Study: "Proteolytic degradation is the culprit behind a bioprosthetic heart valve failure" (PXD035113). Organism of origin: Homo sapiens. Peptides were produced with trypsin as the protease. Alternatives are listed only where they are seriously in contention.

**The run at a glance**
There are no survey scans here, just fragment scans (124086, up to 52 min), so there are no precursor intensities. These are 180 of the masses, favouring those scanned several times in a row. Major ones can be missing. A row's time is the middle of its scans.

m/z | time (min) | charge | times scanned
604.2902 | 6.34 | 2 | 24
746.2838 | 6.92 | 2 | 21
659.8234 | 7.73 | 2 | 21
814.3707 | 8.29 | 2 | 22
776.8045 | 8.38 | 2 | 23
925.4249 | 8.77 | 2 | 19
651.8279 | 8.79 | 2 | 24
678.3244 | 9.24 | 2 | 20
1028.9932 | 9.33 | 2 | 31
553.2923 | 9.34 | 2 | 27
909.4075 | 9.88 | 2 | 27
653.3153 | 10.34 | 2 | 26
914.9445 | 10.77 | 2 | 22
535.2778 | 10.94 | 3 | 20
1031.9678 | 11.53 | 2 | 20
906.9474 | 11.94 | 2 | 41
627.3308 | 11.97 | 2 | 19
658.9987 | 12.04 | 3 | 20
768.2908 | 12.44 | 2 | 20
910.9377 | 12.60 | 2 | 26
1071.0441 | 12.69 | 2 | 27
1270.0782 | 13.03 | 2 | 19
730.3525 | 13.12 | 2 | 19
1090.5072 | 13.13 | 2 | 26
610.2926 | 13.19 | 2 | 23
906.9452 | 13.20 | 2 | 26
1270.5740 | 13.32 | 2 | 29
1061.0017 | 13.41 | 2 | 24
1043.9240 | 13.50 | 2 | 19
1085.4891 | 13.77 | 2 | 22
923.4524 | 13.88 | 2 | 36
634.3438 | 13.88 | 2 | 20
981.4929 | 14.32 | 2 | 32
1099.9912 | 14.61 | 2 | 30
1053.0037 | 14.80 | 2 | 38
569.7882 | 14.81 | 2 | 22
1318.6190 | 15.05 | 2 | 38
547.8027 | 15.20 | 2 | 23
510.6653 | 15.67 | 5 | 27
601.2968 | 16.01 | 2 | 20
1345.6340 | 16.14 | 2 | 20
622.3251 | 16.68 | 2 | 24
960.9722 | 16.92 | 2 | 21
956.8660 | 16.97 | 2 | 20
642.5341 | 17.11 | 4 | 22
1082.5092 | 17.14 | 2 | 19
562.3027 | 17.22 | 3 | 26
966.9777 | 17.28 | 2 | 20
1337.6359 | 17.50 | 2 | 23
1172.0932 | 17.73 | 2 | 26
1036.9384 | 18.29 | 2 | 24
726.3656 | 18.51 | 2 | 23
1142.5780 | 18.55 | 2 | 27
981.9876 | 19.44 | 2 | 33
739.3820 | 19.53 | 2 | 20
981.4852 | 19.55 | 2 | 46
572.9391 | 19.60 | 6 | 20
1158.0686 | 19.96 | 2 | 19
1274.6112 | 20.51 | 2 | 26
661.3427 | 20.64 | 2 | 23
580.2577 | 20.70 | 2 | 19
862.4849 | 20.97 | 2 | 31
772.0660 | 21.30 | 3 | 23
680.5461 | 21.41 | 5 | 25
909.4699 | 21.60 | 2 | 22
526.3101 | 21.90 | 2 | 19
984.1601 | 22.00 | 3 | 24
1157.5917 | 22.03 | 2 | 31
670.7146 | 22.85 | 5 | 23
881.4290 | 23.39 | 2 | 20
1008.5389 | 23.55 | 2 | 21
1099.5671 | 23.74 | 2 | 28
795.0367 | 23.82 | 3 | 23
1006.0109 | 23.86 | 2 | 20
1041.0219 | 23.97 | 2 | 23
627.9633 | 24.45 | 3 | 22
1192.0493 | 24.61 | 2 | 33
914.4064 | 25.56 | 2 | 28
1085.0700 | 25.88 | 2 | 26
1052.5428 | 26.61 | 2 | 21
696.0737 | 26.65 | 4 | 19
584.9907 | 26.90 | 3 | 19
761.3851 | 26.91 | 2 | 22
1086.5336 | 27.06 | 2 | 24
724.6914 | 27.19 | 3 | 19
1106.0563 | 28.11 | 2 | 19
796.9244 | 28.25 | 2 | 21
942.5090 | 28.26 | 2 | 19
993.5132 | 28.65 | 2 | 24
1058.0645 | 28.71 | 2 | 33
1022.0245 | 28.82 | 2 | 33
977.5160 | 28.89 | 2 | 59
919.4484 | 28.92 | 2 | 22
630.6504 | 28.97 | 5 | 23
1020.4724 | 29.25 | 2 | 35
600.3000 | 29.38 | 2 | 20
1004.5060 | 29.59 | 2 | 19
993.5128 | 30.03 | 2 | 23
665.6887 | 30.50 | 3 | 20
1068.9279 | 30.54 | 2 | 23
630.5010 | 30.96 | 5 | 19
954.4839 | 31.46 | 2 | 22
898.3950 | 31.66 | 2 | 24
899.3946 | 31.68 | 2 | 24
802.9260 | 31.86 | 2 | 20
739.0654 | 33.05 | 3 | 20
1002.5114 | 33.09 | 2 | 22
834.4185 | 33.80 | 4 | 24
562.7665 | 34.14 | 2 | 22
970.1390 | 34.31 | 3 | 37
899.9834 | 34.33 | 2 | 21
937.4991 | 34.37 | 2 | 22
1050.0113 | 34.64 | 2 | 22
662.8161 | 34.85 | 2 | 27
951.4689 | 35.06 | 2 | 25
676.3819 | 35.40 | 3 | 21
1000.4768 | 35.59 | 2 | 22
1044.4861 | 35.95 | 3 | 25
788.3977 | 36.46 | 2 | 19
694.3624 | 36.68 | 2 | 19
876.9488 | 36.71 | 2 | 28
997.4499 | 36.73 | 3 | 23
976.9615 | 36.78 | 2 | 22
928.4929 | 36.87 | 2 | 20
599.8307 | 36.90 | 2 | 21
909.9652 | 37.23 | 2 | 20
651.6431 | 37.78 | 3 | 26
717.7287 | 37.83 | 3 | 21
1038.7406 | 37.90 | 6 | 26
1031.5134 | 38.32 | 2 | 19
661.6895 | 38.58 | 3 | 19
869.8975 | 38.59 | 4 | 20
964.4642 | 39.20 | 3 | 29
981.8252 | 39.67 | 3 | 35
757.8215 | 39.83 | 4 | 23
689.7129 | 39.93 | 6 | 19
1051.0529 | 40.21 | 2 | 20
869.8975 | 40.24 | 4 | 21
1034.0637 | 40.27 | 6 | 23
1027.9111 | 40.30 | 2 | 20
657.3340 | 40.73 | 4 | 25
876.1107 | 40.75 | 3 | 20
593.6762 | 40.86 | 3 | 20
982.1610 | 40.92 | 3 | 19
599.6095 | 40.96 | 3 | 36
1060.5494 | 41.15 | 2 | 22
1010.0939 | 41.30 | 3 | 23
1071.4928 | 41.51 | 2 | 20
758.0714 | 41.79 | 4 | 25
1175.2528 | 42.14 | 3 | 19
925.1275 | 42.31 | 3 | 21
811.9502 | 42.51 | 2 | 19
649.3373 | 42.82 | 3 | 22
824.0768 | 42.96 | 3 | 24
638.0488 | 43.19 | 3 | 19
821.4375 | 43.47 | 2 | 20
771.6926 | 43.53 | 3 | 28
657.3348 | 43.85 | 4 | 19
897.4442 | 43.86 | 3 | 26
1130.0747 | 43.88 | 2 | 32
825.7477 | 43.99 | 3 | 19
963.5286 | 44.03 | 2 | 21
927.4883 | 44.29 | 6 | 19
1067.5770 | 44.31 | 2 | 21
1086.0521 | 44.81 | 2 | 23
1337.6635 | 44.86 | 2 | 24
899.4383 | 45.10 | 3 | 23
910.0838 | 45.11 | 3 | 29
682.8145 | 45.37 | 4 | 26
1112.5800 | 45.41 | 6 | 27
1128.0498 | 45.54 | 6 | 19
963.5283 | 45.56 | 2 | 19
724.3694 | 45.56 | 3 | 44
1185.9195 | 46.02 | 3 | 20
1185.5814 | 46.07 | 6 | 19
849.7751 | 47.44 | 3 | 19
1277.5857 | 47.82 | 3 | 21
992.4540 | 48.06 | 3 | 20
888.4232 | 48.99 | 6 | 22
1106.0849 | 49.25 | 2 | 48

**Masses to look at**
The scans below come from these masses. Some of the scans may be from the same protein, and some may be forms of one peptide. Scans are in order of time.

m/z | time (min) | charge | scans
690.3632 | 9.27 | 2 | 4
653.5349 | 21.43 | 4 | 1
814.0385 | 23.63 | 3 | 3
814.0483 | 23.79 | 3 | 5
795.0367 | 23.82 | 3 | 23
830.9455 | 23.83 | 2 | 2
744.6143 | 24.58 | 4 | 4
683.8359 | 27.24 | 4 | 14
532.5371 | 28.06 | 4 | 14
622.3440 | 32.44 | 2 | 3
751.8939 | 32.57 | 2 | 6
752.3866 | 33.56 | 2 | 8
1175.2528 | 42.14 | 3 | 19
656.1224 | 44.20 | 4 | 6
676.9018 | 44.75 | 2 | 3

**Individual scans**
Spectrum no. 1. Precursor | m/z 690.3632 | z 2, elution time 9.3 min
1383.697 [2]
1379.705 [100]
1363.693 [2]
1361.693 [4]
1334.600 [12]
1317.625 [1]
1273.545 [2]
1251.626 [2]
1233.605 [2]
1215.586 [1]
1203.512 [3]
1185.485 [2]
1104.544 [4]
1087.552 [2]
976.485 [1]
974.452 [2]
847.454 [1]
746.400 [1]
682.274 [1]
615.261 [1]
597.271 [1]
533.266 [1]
Suggested sequence: KFQETEQTIQK, good, 90%
Source protein: EMILIN-2 (EMILIN2, Q9BXX0)
Fragment assignments: y6+ = 746.400, y7+ +T = 847.454, y8+ +E = 976.485, y9+ +Q = 1104.544, y10+ +F = 1251.626, b4+ = 533.266, b10+ = 1233.605, b8-H2O+ = 974.452, b9-H2O+ = 1087.552, b10-H2O+ = 1215.586, prec+ = 1379.705

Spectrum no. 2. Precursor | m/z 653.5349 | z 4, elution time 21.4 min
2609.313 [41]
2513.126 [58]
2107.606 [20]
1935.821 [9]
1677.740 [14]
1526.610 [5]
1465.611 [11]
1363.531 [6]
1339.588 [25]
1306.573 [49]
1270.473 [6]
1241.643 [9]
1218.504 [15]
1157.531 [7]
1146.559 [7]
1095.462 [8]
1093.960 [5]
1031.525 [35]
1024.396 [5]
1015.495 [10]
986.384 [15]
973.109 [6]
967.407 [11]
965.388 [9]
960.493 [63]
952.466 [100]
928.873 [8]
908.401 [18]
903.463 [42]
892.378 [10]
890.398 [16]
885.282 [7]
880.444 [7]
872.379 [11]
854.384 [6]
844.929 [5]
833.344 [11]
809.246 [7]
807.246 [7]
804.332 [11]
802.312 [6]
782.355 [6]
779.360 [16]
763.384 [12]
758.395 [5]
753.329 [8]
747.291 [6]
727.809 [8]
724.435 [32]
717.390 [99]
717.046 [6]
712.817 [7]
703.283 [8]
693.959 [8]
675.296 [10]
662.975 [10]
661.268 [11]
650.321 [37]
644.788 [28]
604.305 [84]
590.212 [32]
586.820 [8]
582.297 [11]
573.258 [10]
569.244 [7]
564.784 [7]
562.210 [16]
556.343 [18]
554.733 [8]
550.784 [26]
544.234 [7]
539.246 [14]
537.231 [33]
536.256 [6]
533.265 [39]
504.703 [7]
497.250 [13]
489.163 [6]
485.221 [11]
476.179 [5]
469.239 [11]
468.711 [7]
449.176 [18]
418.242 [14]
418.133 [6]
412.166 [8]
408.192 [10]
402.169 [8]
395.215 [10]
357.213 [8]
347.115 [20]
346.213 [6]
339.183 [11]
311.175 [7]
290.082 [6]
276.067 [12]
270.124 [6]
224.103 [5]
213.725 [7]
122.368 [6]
Suggested sequence: DKAT(-h2o)FGC(cam)HDGYSLDGPEEIEC(cam)TK, speculative, 10%; DKATFGC(cam)HD(-h2o)GYSLDGPEEIEC(cam)TK, speculative, 10%; D(-h2o)KATFGC(cam)HDGYSLDGPEEIEC(cam)TK, speculative, 10%; DKATFGC(cam)HDGYS(-h2o)LDGPEEIEC(cam)TK, speculative, 5%
Source protein: Beta-2-glycoprotein 1 (APOH, P02749), if the peptide is right
Fragment assignments, assuming the first: y3+ +C(cam)TK = 408.192, y4+ +E = 537.231, y5+ +I = 650.321, y6+ +E = 779.360, y7+ +E = 908.401, b11+++ = 412.166, b12++ +S = 661.268, y7-H2O+ = 890.398, b20-NH3++ = 1093.960

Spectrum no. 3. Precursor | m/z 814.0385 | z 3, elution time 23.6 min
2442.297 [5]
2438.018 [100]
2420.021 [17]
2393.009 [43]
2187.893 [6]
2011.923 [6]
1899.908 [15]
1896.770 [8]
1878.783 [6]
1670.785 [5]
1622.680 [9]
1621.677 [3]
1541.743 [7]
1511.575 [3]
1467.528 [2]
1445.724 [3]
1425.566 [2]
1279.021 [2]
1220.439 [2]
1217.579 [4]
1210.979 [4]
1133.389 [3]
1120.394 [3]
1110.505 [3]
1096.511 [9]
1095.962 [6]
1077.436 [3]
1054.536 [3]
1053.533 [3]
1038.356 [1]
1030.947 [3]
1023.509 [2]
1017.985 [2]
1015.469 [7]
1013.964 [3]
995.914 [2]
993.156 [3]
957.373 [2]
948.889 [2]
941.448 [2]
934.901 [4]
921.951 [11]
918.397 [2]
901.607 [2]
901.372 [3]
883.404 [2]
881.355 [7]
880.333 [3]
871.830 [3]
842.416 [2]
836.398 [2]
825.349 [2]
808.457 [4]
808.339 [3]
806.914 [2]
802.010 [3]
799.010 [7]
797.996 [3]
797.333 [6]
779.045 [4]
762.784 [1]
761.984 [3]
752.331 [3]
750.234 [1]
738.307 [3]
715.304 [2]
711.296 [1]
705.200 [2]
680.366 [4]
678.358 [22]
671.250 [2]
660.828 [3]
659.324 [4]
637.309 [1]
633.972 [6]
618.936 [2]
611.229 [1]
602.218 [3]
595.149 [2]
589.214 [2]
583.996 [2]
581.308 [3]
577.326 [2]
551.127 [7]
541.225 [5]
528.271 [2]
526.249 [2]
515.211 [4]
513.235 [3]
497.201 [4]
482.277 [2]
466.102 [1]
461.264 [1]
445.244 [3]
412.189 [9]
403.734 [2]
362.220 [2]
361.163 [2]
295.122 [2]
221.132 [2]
Suggested sequence: TFYEPGE(cam)EITYSC(cam)KPGYVSR, speculative, 10%; TFYE(cam)PGEEITYSC(cam)KPGYVSR, speculative, 10%; TFYEPGEE(cam)ITYSC(cam)KPGYVSR, speculative, 5%
Source protein: Beta-2-glycoprotein 1 (APOH, P02749), if the peptide is right
Fragment assignments, assuming the first: y5+ = 581.308, y6+ +P = 678.358, y7++ +K = 403.734, y9+ +SC(cam) = 1053.533, y11++ +TY = 659.324, y16+ = 1899.908, y18++ +YE = 1096.511, b3+ +TFY = 412.189, b4+ +E = 541.225, b7+ +PGE(cam) = 881.355, y13-H2O+ = 1541.743, y16-H2O++ = 941.448, y17-NH3+ = 2011.923, a2+ = 221.132, a4+ = 513.235, y9+ M+1 = 1054.536

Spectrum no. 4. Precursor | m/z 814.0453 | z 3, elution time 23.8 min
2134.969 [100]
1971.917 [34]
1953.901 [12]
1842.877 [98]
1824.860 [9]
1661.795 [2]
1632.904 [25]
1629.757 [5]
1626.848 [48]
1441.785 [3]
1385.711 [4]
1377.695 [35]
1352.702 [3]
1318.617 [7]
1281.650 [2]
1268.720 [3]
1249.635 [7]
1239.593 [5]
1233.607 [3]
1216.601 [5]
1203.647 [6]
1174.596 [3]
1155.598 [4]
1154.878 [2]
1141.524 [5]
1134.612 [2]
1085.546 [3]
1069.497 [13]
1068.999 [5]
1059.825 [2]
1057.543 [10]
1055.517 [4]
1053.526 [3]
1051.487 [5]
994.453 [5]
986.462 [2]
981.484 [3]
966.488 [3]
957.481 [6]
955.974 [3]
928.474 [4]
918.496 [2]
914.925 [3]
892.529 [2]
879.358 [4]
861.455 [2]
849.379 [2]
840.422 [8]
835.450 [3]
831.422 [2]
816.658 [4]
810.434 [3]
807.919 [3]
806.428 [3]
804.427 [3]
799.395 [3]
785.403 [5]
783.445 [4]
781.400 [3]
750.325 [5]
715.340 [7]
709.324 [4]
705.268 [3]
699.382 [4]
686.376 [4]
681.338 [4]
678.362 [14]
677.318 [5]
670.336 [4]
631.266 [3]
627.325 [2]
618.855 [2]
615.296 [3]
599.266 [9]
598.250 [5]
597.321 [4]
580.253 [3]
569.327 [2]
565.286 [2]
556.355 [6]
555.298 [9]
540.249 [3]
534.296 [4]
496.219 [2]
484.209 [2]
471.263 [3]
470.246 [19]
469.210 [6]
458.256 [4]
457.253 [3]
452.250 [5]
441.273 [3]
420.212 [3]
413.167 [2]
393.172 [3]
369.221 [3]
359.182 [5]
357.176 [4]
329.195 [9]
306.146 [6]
Suggested sequence: (cam)-TFYEPGEEITYSC(cam)KPGYVSR, tentative, 40%
Source protein: Beta-2-glycoprotein 1 (APOH, P02749), if the peptide is right
Fragment assignments: y6+ = 678.362, y8+ +C(cam)K = 966.488, y9+ +S = 1053.526, y10+ +Y = 1216.601, y16+ = 1842.877, y17+ +E = 1971.917, y17++ = 986.462, y18+ +Y = 2134.969, y19++ +F = 1141.524, b2+ +(cam)-TF = 306.146, b3+ +Y = 469.210, b4+ +E = 598.250, y16-H2O+ = 1824.860, y17-H2O+ = 1953.901, internal EPGE = 413.167

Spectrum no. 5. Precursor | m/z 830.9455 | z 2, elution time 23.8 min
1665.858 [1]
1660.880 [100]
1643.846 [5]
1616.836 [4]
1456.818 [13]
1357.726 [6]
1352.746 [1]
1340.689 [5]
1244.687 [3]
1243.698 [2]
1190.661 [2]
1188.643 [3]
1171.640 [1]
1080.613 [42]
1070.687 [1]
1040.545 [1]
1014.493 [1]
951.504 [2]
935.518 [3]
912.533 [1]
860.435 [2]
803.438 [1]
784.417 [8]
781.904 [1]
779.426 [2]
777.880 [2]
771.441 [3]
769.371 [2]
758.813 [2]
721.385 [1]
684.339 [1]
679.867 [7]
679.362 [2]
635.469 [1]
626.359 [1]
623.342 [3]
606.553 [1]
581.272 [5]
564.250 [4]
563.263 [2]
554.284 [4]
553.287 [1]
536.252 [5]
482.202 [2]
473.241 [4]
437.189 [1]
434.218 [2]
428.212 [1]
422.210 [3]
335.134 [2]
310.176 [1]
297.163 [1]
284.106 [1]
Suggested sequence: GFVNYPAKPTLYYK, good, 90%
Source protein: Beta-2-glycoprotein 1 (APOH, P02749)
Fragment assignments: y2+ +YK = 310.176, y3+ +Y = 473.241, y6+ +PTL = 784.417, y9+ +PAK = 1080.613, y11+ +NY = 1357.726, y11++ = 679.362, b5+ = 581.272, b11+ = 1188.643, y11-NH3+ = 1340.689, b5-H2O+ = 563.263, b5-NH3+ = 564.250, b8-NH3+ = 860.435, prec+ = 1660.880

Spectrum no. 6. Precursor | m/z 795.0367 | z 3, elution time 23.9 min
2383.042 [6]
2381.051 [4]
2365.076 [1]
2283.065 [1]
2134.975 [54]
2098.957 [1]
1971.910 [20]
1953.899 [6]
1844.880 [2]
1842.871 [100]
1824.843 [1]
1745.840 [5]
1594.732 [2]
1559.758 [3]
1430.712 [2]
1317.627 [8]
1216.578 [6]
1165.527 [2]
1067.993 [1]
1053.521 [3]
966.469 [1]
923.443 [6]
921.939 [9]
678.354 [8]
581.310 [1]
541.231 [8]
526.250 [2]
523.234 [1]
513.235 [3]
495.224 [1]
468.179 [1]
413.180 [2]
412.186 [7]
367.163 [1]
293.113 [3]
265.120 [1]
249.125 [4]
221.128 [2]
Suggested sequence: TFYEPGEEITYSC(cam)KPGYVSR, firm, 99%
Source protein: Beta-2-glycoprotein 1 (APOH, P02749)
Fragment assignments: y5+ = 581.310, y6+ +P = 678.354, y9+ +SC(cam)K = 1053.521, y10+ +Y = 1216.578, y11+ +T = 1317.627, y12+ +I = 1430.712, y13+ +E = 1559.758, y15+ +GE = 1745.840, y16+ +P = 1842.871, y16++ = 921.939, y17+ +E = 1971.910, y18+ +Y = 2134.975, y18++ = 1067.993, b2+ +TF = 249.125, b3+ +Y = 412.186, b4+ +E = 541.231, y16-H2O+ = 1824.843, y17-H2O+ = 1953.899, a2+ = 221.128, a4+ = 513.235, internal TY = 265.120, internal YE = 293.113, internal PGEEI = 526.250

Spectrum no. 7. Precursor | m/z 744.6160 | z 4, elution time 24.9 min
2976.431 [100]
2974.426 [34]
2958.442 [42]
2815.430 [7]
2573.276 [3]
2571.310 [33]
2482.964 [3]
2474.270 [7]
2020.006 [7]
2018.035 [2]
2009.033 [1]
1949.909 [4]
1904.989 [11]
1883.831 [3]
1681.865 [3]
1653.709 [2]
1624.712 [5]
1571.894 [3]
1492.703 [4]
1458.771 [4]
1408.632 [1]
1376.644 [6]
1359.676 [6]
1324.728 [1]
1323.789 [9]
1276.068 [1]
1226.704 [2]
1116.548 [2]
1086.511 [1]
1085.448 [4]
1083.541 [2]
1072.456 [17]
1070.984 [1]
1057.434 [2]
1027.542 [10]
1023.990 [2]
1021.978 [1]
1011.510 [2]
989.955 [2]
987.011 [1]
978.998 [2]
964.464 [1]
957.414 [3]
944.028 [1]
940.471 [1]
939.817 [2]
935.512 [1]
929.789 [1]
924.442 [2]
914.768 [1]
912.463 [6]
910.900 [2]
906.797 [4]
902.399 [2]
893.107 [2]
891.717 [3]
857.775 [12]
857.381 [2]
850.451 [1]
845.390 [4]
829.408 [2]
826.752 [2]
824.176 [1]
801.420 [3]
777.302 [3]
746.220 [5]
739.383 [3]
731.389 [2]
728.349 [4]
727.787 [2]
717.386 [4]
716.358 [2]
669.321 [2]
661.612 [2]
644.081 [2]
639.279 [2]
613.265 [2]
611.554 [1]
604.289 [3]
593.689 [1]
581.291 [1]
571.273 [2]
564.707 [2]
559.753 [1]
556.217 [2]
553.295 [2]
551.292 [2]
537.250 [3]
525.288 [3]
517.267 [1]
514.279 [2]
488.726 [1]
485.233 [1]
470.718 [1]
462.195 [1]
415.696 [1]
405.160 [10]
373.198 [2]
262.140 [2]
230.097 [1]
Suggested sequence: C(cam)PFPSRPDN(deam)GFVNYPAKPTLYYKDK, good, 85%
Source protein: Beta-2-glycoprotein 1 (APOH, P02749)
Fragment assignments: y2+ +DK = 262.140, y4+ +YK = 553.295, y5+ +Y = 716.358, y8+ +PTL = 1027.542, y8++ = 514.279, y14++ = 850.451, y21+ = 2474.270, y22+ +P = 2571.310, y22+++ = 857.775, y23++ +F = 1359.676, y23+++ = 906.797, y24+ +P = 2815.430, b3+ +C(cam)PF = 405.160, b8+ = 957.414, b9+ +N(deam) = 1072.456, b16++ = 910.900, y14-H2O+ = 1681.865, b16-NH3++ = 902.399, a2+ = 230.097

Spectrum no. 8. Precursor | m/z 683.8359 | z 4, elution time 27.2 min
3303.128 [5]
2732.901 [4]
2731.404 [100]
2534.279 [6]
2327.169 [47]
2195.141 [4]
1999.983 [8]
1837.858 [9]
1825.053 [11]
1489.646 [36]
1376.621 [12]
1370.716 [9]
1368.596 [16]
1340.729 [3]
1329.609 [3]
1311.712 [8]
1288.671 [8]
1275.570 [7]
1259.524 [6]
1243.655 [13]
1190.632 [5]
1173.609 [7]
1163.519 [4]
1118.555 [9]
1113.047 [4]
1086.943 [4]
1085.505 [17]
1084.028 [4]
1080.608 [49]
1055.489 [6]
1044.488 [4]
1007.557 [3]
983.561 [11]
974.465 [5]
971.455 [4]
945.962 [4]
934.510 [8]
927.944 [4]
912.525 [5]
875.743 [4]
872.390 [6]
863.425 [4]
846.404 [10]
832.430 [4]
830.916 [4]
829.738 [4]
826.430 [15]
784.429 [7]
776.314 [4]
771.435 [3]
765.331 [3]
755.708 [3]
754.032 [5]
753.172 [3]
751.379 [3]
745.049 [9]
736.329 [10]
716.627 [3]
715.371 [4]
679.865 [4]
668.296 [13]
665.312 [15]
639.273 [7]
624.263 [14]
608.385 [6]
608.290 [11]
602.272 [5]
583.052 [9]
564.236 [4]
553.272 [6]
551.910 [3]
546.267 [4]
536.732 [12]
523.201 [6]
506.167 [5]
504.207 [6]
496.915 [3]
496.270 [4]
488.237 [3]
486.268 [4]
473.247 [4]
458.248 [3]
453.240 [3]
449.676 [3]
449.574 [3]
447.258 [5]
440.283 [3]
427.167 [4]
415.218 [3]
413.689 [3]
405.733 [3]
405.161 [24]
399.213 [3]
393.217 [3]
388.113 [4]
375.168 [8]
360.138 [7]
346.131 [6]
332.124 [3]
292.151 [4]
Relative to scan 7, this peptide measures about 243.12 Da lighter. The peaks in common include scan 7's b3+. Moved by the same mass: that scan's y5+ to 473.247 (y3+ here), y8+ to 784.429 (y6+ here).
Suggested sequence: C(cam)PFPSRPDN(deam)GFVNYPAKPTLYYK, good, 90%; C(cam)PFPSRPDNGFVN(deam)YPAKPTLYYK, speculative, 5%
Source protein: Beta-2-glycoprotein 1 (APOH, P02749)
Fragment assignments, assuming the first: y3+ +YYK = 473.247, y6+ +PTL = 784.429, y7+ +K = 912.525, y8+ +A = 983.561, y9+ +P = 1080.608, y10+ +Y = 1243.655, y11+++ +N = 453.240, y12+++ +V = 486.268, y16++ = 945.962, y18+++ +RP = 715.371, b3+ +C(cam)PF = 405.161, b9++ = 536.732, b13+ = 1489.646, b20+++ = 754.032, b11-NH3+ = 1259.524, b13-H2O++ = 736.329, internal NYP = 375.168, internal PSRPD = 553.272

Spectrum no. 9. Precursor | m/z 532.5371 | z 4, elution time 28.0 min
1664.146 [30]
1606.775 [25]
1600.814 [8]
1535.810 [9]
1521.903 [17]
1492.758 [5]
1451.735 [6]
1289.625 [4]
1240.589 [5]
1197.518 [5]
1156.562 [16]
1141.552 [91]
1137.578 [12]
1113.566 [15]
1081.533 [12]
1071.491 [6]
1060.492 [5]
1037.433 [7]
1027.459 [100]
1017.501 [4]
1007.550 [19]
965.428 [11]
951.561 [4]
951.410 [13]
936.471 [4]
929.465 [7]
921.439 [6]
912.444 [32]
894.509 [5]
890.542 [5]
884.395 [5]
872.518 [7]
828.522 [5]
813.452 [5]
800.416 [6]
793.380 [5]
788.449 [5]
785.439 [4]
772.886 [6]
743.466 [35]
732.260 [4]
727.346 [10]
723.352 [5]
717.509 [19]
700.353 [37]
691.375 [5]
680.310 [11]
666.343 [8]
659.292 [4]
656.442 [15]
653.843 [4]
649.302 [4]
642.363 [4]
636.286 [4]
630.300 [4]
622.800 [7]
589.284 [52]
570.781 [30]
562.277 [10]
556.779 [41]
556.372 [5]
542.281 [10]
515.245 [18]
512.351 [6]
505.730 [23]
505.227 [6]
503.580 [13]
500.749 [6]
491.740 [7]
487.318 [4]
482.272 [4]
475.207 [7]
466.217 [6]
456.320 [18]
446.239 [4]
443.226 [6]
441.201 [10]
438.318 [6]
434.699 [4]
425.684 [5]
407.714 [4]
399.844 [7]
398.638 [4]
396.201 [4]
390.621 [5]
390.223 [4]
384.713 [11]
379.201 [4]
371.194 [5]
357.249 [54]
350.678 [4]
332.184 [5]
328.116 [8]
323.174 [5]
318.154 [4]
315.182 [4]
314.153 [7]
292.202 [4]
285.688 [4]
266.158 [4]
Suggested sequence: GRTC(cam)PKPDDLPFSTVVPLK, firm, 99%
Source protein: Beta-2-glycoprotein 1 (APOH, P02749)
Fragment assignments: y3+ +PLK = 357.249, y4+ +V = 456.320, y6+ +TV = 656.442, y7+ +S = 743.466, y8+ +F = 890.542, b3+ +GRT = 315.182, b4+ +C(cam) = 475.207, b6+ +PK = 700.353, b6++ = 350.678, b8+ +PD = 912.444, b9+ +D = 1027.459, b10++ +L = 570.781, y8-H2O+ = 872.518, b9-H2O++ = 505.227, b9-NH3++ = 505.730, b13-H2O++ = 727.346, internal PDD = 328.116, internal PDDL = 441.201, internal PKPDDL = 666.343

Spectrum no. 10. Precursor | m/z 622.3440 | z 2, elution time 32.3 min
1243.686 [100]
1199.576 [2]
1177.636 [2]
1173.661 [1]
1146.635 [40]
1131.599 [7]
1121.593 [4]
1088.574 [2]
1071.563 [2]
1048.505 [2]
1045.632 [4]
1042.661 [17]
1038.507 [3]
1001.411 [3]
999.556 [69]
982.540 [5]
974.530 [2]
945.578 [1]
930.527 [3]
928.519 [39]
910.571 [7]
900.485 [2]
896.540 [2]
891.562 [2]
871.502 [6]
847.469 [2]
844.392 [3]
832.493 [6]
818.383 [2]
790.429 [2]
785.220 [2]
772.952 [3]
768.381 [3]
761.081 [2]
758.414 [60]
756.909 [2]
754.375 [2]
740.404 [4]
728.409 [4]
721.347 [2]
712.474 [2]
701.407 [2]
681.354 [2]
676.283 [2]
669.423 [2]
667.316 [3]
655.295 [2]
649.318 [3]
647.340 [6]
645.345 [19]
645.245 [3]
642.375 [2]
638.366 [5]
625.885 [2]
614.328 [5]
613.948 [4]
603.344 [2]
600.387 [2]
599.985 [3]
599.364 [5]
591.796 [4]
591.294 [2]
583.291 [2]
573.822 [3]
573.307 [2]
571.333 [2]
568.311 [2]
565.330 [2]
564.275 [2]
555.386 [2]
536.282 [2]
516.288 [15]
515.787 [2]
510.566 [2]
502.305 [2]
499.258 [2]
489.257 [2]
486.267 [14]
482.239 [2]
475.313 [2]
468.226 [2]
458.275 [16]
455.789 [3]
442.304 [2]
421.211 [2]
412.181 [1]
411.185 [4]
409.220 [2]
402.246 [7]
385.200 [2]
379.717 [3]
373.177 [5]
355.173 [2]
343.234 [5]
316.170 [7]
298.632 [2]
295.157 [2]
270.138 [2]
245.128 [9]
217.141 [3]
Suggested sequence: PFAGILENGAVR, firm, 99%
Source protein: Beta-2-glycoprotein 1 (APOH, P02749)
Fragment assignments: y4+ = 402.246, y5+ +N = 516.288, y7+ +LE = 758.414, y7++ = 379.717, y8+ +I = 871.502, y9+ +G = 928.519, y10+ +A = 999.556, y11+ +F = 1146.635, y11++ = 573.822, b2+ +PF = 245.128, b3+ +A = 316.170, b5+ +GI = 486.267, b6+ +L = 599.364, b7+ +E = 728.409, y5-NH3+ = 499.258, y7-H2O+ = 740.404, y10-NH3+ = 982.540, b4-H2O+ = 355.173, a5+ = 458.275, prec+ = 1243.686

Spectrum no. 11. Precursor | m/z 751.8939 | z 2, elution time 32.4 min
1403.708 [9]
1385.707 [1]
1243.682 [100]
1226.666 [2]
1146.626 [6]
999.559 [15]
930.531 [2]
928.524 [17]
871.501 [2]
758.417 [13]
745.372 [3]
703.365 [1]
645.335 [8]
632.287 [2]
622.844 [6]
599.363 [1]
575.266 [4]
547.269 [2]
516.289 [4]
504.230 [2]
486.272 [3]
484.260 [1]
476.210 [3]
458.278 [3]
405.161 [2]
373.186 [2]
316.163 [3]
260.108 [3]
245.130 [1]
Relative to scan 10, this peptide measures about 259.10 Da heavier. The peaks in common include that scan's y5+, y7+, y8+, y9+, y10+ and y11+. Moved by the same mass: that scan's b2+ to 504.230 (b4+ here), b3+ to 575.266 (b5+ here), b5+ to 745.372 (b7+ here).
Suggested sequence: VC(cam)PFAGILENGAVR, firm, 99%
Source protein: Beta-2-glycoprotein 1 (APOH, P02749)
Fragment assignments: y5+ = 516.289, y6+ +E = 645.335, y7+ +L = 758.417, y8+ +I = 871.501, y9+ +G = 928.524, y10+ +A = 999.559, y11+ +F = 1146.626, y12+ +P = 1243.682, y13+ +C(cam) = 1403.708, b2+ +VC(cam) = 260.108, b4+ +PF = 504.230, b5+ +A = 575.266, b6+ +G = 632.287, b7+ +I = 745.372, y12-NH3+ = 1226.666, y13-H2O+ = 1385.707, a5+ = 547.269, internal PF = 245.130, internal PFAG = 373.186, internal C(cam)PF = 405.161, internal PFAGI = 486.272

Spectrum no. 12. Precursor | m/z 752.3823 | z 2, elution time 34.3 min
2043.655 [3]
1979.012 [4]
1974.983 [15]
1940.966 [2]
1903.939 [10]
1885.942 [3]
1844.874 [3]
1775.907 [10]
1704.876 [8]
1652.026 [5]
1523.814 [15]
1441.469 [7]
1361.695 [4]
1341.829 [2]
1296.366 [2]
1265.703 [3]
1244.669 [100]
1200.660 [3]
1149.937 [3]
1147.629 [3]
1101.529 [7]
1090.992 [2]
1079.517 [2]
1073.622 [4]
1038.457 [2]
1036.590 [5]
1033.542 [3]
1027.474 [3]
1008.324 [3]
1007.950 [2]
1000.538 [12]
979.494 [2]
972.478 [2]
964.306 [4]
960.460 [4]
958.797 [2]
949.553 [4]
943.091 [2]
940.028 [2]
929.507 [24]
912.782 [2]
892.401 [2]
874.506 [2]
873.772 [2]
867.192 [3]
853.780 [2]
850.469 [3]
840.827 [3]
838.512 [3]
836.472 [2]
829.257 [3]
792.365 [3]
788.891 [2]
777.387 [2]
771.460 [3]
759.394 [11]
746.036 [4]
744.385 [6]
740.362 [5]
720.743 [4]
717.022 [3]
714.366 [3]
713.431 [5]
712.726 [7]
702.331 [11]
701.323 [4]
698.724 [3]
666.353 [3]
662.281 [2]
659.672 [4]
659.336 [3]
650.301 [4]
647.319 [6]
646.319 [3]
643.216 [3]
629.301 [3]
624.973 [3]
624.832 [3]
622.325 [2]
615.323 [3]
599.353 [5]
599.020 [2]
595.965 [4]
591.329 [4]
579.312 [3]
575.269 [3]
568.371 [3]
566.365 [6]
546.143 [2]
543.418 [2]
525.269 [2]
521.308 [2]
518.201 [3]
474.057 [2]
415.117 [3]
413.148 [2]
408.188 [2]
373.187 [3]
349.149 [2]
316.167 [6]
Against scan 11, this peptide measures about 0.98 Da heavier. Recurring here: that scan's b5+. Shifted by that mass: that scan's y6+ to 646.319, y7+ to 759.394, y9+ to 929.507, y10+ to 1000.538, y12+ to 1244.669.
Suggested sequence: VC(cam)PFAGILEN(deam)GAVR, good, 90%
Source protein: Beta-2-glycoprotein 1 (APOH, P02749)
Fragment assignments: y6+ = 646.319, y7+ +L = 759.394, y9+ +GI = 929.507, y10+ +A = 1000.538, y11+ +F = 1147.629, y12+ +P = 1244.669, b5+ = 575.269, y6-NH3+ = 629.301, internal PFA = 316.167, internal PFAG = 373.187

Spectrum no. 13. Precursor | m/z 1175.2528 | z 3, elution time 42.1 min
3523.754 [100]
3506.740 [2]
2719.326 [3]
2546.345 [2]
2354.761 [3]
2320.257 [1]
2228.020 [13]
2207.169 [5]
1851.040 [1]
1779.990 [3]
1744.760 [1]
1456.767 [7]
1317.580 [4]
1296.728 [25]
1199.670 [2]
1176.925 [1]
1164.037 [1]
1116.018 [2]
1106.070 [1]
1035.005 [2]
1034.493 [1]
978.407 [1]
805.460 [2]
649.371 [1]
Suggested sequence: C(cam)TEEGKWSPELPVC(cam)APIIC(cam)PPPSIPTFATLR, good, 90%
Source protein: Beta-2-glycoprotein 1 (APOH, P02749)
Fragment assignments: y7+ = 805.460, y11+ = 1199.670, y12+ +P = 1296.728, y13+ +C(cam) = 1456.767, y16+ +PII = 1779.990, y17+ +A = 1851.040, y20+ +PVC(cam) = 2207.169, y21+ +L = 2320.257, y23+ +PE = 2546.345, b8+ = 978.407, b11+ +PEL = 1317.580, b15+ = 1744.760, b18++ +PII = 1034.493, b19+ +C(cam) = 2228.020, b24+ = 2719.326, prec+ = 3523.754

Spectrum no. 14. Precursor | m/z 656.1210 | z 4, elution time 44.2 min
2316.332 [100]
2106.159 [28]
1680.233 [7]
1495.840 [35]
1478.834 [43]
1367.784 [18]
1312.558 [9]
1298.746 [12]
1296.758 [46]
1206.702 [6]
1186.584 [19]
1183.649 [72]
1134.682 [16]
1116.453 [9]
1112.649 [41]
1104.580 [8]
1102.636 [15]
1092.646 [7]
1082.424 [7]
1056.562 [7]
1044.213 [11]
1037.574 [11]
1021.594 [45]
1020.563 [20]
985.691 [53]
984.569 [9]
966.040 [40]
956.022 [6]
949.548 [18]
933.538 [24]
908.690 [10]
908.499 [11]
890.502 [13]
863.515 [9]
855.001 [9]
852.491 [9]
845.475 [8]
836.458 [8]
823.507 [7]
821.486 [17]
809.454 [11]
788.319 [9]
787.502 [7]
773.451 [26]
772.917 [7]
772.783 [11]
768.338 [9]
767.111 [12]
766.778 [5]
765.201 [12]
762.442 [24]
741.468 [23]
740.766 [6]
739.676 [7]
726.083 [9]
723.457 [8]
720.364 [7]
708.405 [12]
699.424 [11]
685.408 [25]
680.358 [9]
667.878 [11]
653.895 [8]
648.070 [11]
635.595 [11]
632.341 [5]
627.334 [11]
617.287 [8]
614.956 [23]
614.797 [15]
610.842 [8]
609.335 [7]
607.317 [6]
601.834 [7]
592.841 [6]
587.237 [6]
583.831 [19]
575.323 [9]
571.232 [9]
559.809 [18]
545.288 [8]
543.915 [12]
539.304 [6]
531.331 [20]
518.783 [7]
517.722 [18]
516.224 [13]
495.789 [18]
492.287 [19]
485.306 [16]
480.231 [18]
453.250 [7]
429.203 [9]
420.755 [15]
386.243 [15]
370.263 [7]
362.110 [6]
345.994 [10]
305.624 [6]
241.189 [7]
Suggested sequence: none found

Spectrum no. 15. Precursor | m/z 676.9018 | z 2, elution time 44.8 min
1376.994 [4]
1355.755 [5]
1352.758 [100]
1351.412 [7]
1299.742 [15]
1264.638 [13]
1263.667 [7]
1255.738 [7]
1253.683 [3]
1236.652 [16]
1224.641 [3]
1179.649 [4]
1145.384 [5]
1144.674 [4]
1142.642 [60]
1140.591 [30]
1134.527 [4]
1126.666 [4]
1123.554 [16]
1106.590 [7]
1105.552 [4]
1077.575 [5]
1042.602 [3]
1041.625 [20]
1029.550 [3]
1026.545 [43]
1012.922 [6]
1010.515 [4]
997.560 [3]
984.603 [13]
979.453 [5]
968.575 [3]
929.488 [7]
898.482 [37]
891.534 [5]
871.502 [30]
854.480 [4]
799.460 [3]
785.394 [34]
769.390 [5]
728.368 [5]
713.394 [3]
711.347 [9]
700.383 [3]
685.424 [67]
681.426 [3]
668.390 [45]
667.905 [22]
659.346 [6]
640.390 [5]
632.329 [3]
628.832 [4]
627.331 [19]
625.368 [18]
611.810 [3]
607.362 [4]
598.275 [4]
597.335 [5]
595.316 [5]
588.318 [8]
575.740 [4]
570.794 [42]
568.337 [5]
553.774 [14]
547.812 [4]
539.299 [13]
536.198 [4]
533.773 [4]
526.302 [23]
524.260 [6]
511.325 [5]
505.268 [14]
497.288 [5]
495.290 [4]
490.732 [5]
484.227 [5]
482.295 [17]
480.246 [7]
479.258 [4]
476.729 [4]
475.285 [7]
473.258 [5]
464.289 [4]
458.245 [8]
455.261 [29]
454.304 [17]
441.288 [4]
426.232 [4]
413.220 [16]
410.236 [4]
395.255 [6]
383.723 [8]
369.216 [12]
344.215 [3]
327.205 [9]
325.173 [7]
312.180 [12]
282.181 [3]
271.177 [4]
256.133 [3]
Suggested sequence: PLTGLWPINTLK, firm, 99%
Source protein: Beta-2-glycoprotein 1 (APOH, P02749)
Fragment assignments: y4+ = 475.285, y6+ +PI = 685.424, y7+ +W = 871.502, y8+ +L = 984.603, y9+ +G = 1041.625, y10+ +T = 1142.642, y11+ +L = 1255.738, b4+ = 369.216, b5+ +L = 482.295, y3-NH3+ = 344.215, y7-NH3+ = 854.480, b5-H2O+ = 464.289, a5+ = 454.304, prec-H2O++ = 667.905, prec-NH3++ = 668.390, internal PINT = 426.232

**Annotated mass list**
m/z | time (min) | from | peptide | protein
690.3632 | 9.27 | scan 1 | KFQETEQTIQK | EMILIN2
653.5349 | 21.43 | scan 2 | DKAT(-h2o)FGC(cam)HDGYSLDGPEEIEC(cam)TK (only a guess) | APOH, if the peptide is right
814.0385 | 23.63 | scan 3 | TFYEPGE(cam)EITYSC(cam)KPGYVSR (only a guess) | APOH, if the peptide is right
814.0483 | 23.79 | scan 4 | (cam)-TFYEPGEEITYSC(cam)KPGYVSR (only a guess) | APOH, if the peptide is right
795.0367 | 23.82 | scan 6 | TFYEPGEEITYSC(cam)KPGYVSR | APOH
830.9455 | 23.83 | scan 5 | GFVNYPAKPTLYYK | APOH
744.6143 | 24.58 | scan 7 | C(cam)PFPSRPDN(deam)GFVNYPAKPTLYYKDK | APOH
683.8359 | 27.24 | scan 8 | C(cam)PFPSRPDN(deam)GFVNYPAKPTLYYK (site uncertain) | APOH
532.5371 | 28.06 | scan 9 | GRTC(cam)PKPDDLPFSTVVPLK | APOH
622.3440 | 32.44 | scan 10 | PFAGILENGAVR | APOH
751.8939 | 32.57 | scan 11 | VC(cam)PFAGILENGAVR | APOH
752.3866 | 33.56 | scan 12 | VC(cam)PFAGILEN(deam)GAVR | APOH
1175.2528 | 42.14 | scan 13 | C(cam)TEEGKWSPELPVC(cam)APIIC(cam)PPPSIPTFATLR | APOH
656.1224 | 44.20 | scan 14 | no label | -
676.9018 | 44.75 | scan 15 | PLTGLWPINTLK | APOH

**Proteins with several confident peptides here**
- Scans 5, 6, 7, 8, 9, 10, 11, 12, 13 and 15: 9 peptides of Beta-2-glycoprotein 1 (APOH, P02749). These scans cover residues 20-58, 67-78, 83-96, 124-154 and 205-229 of its 345 residues. Scans 2, 3 and 4 may belong here too.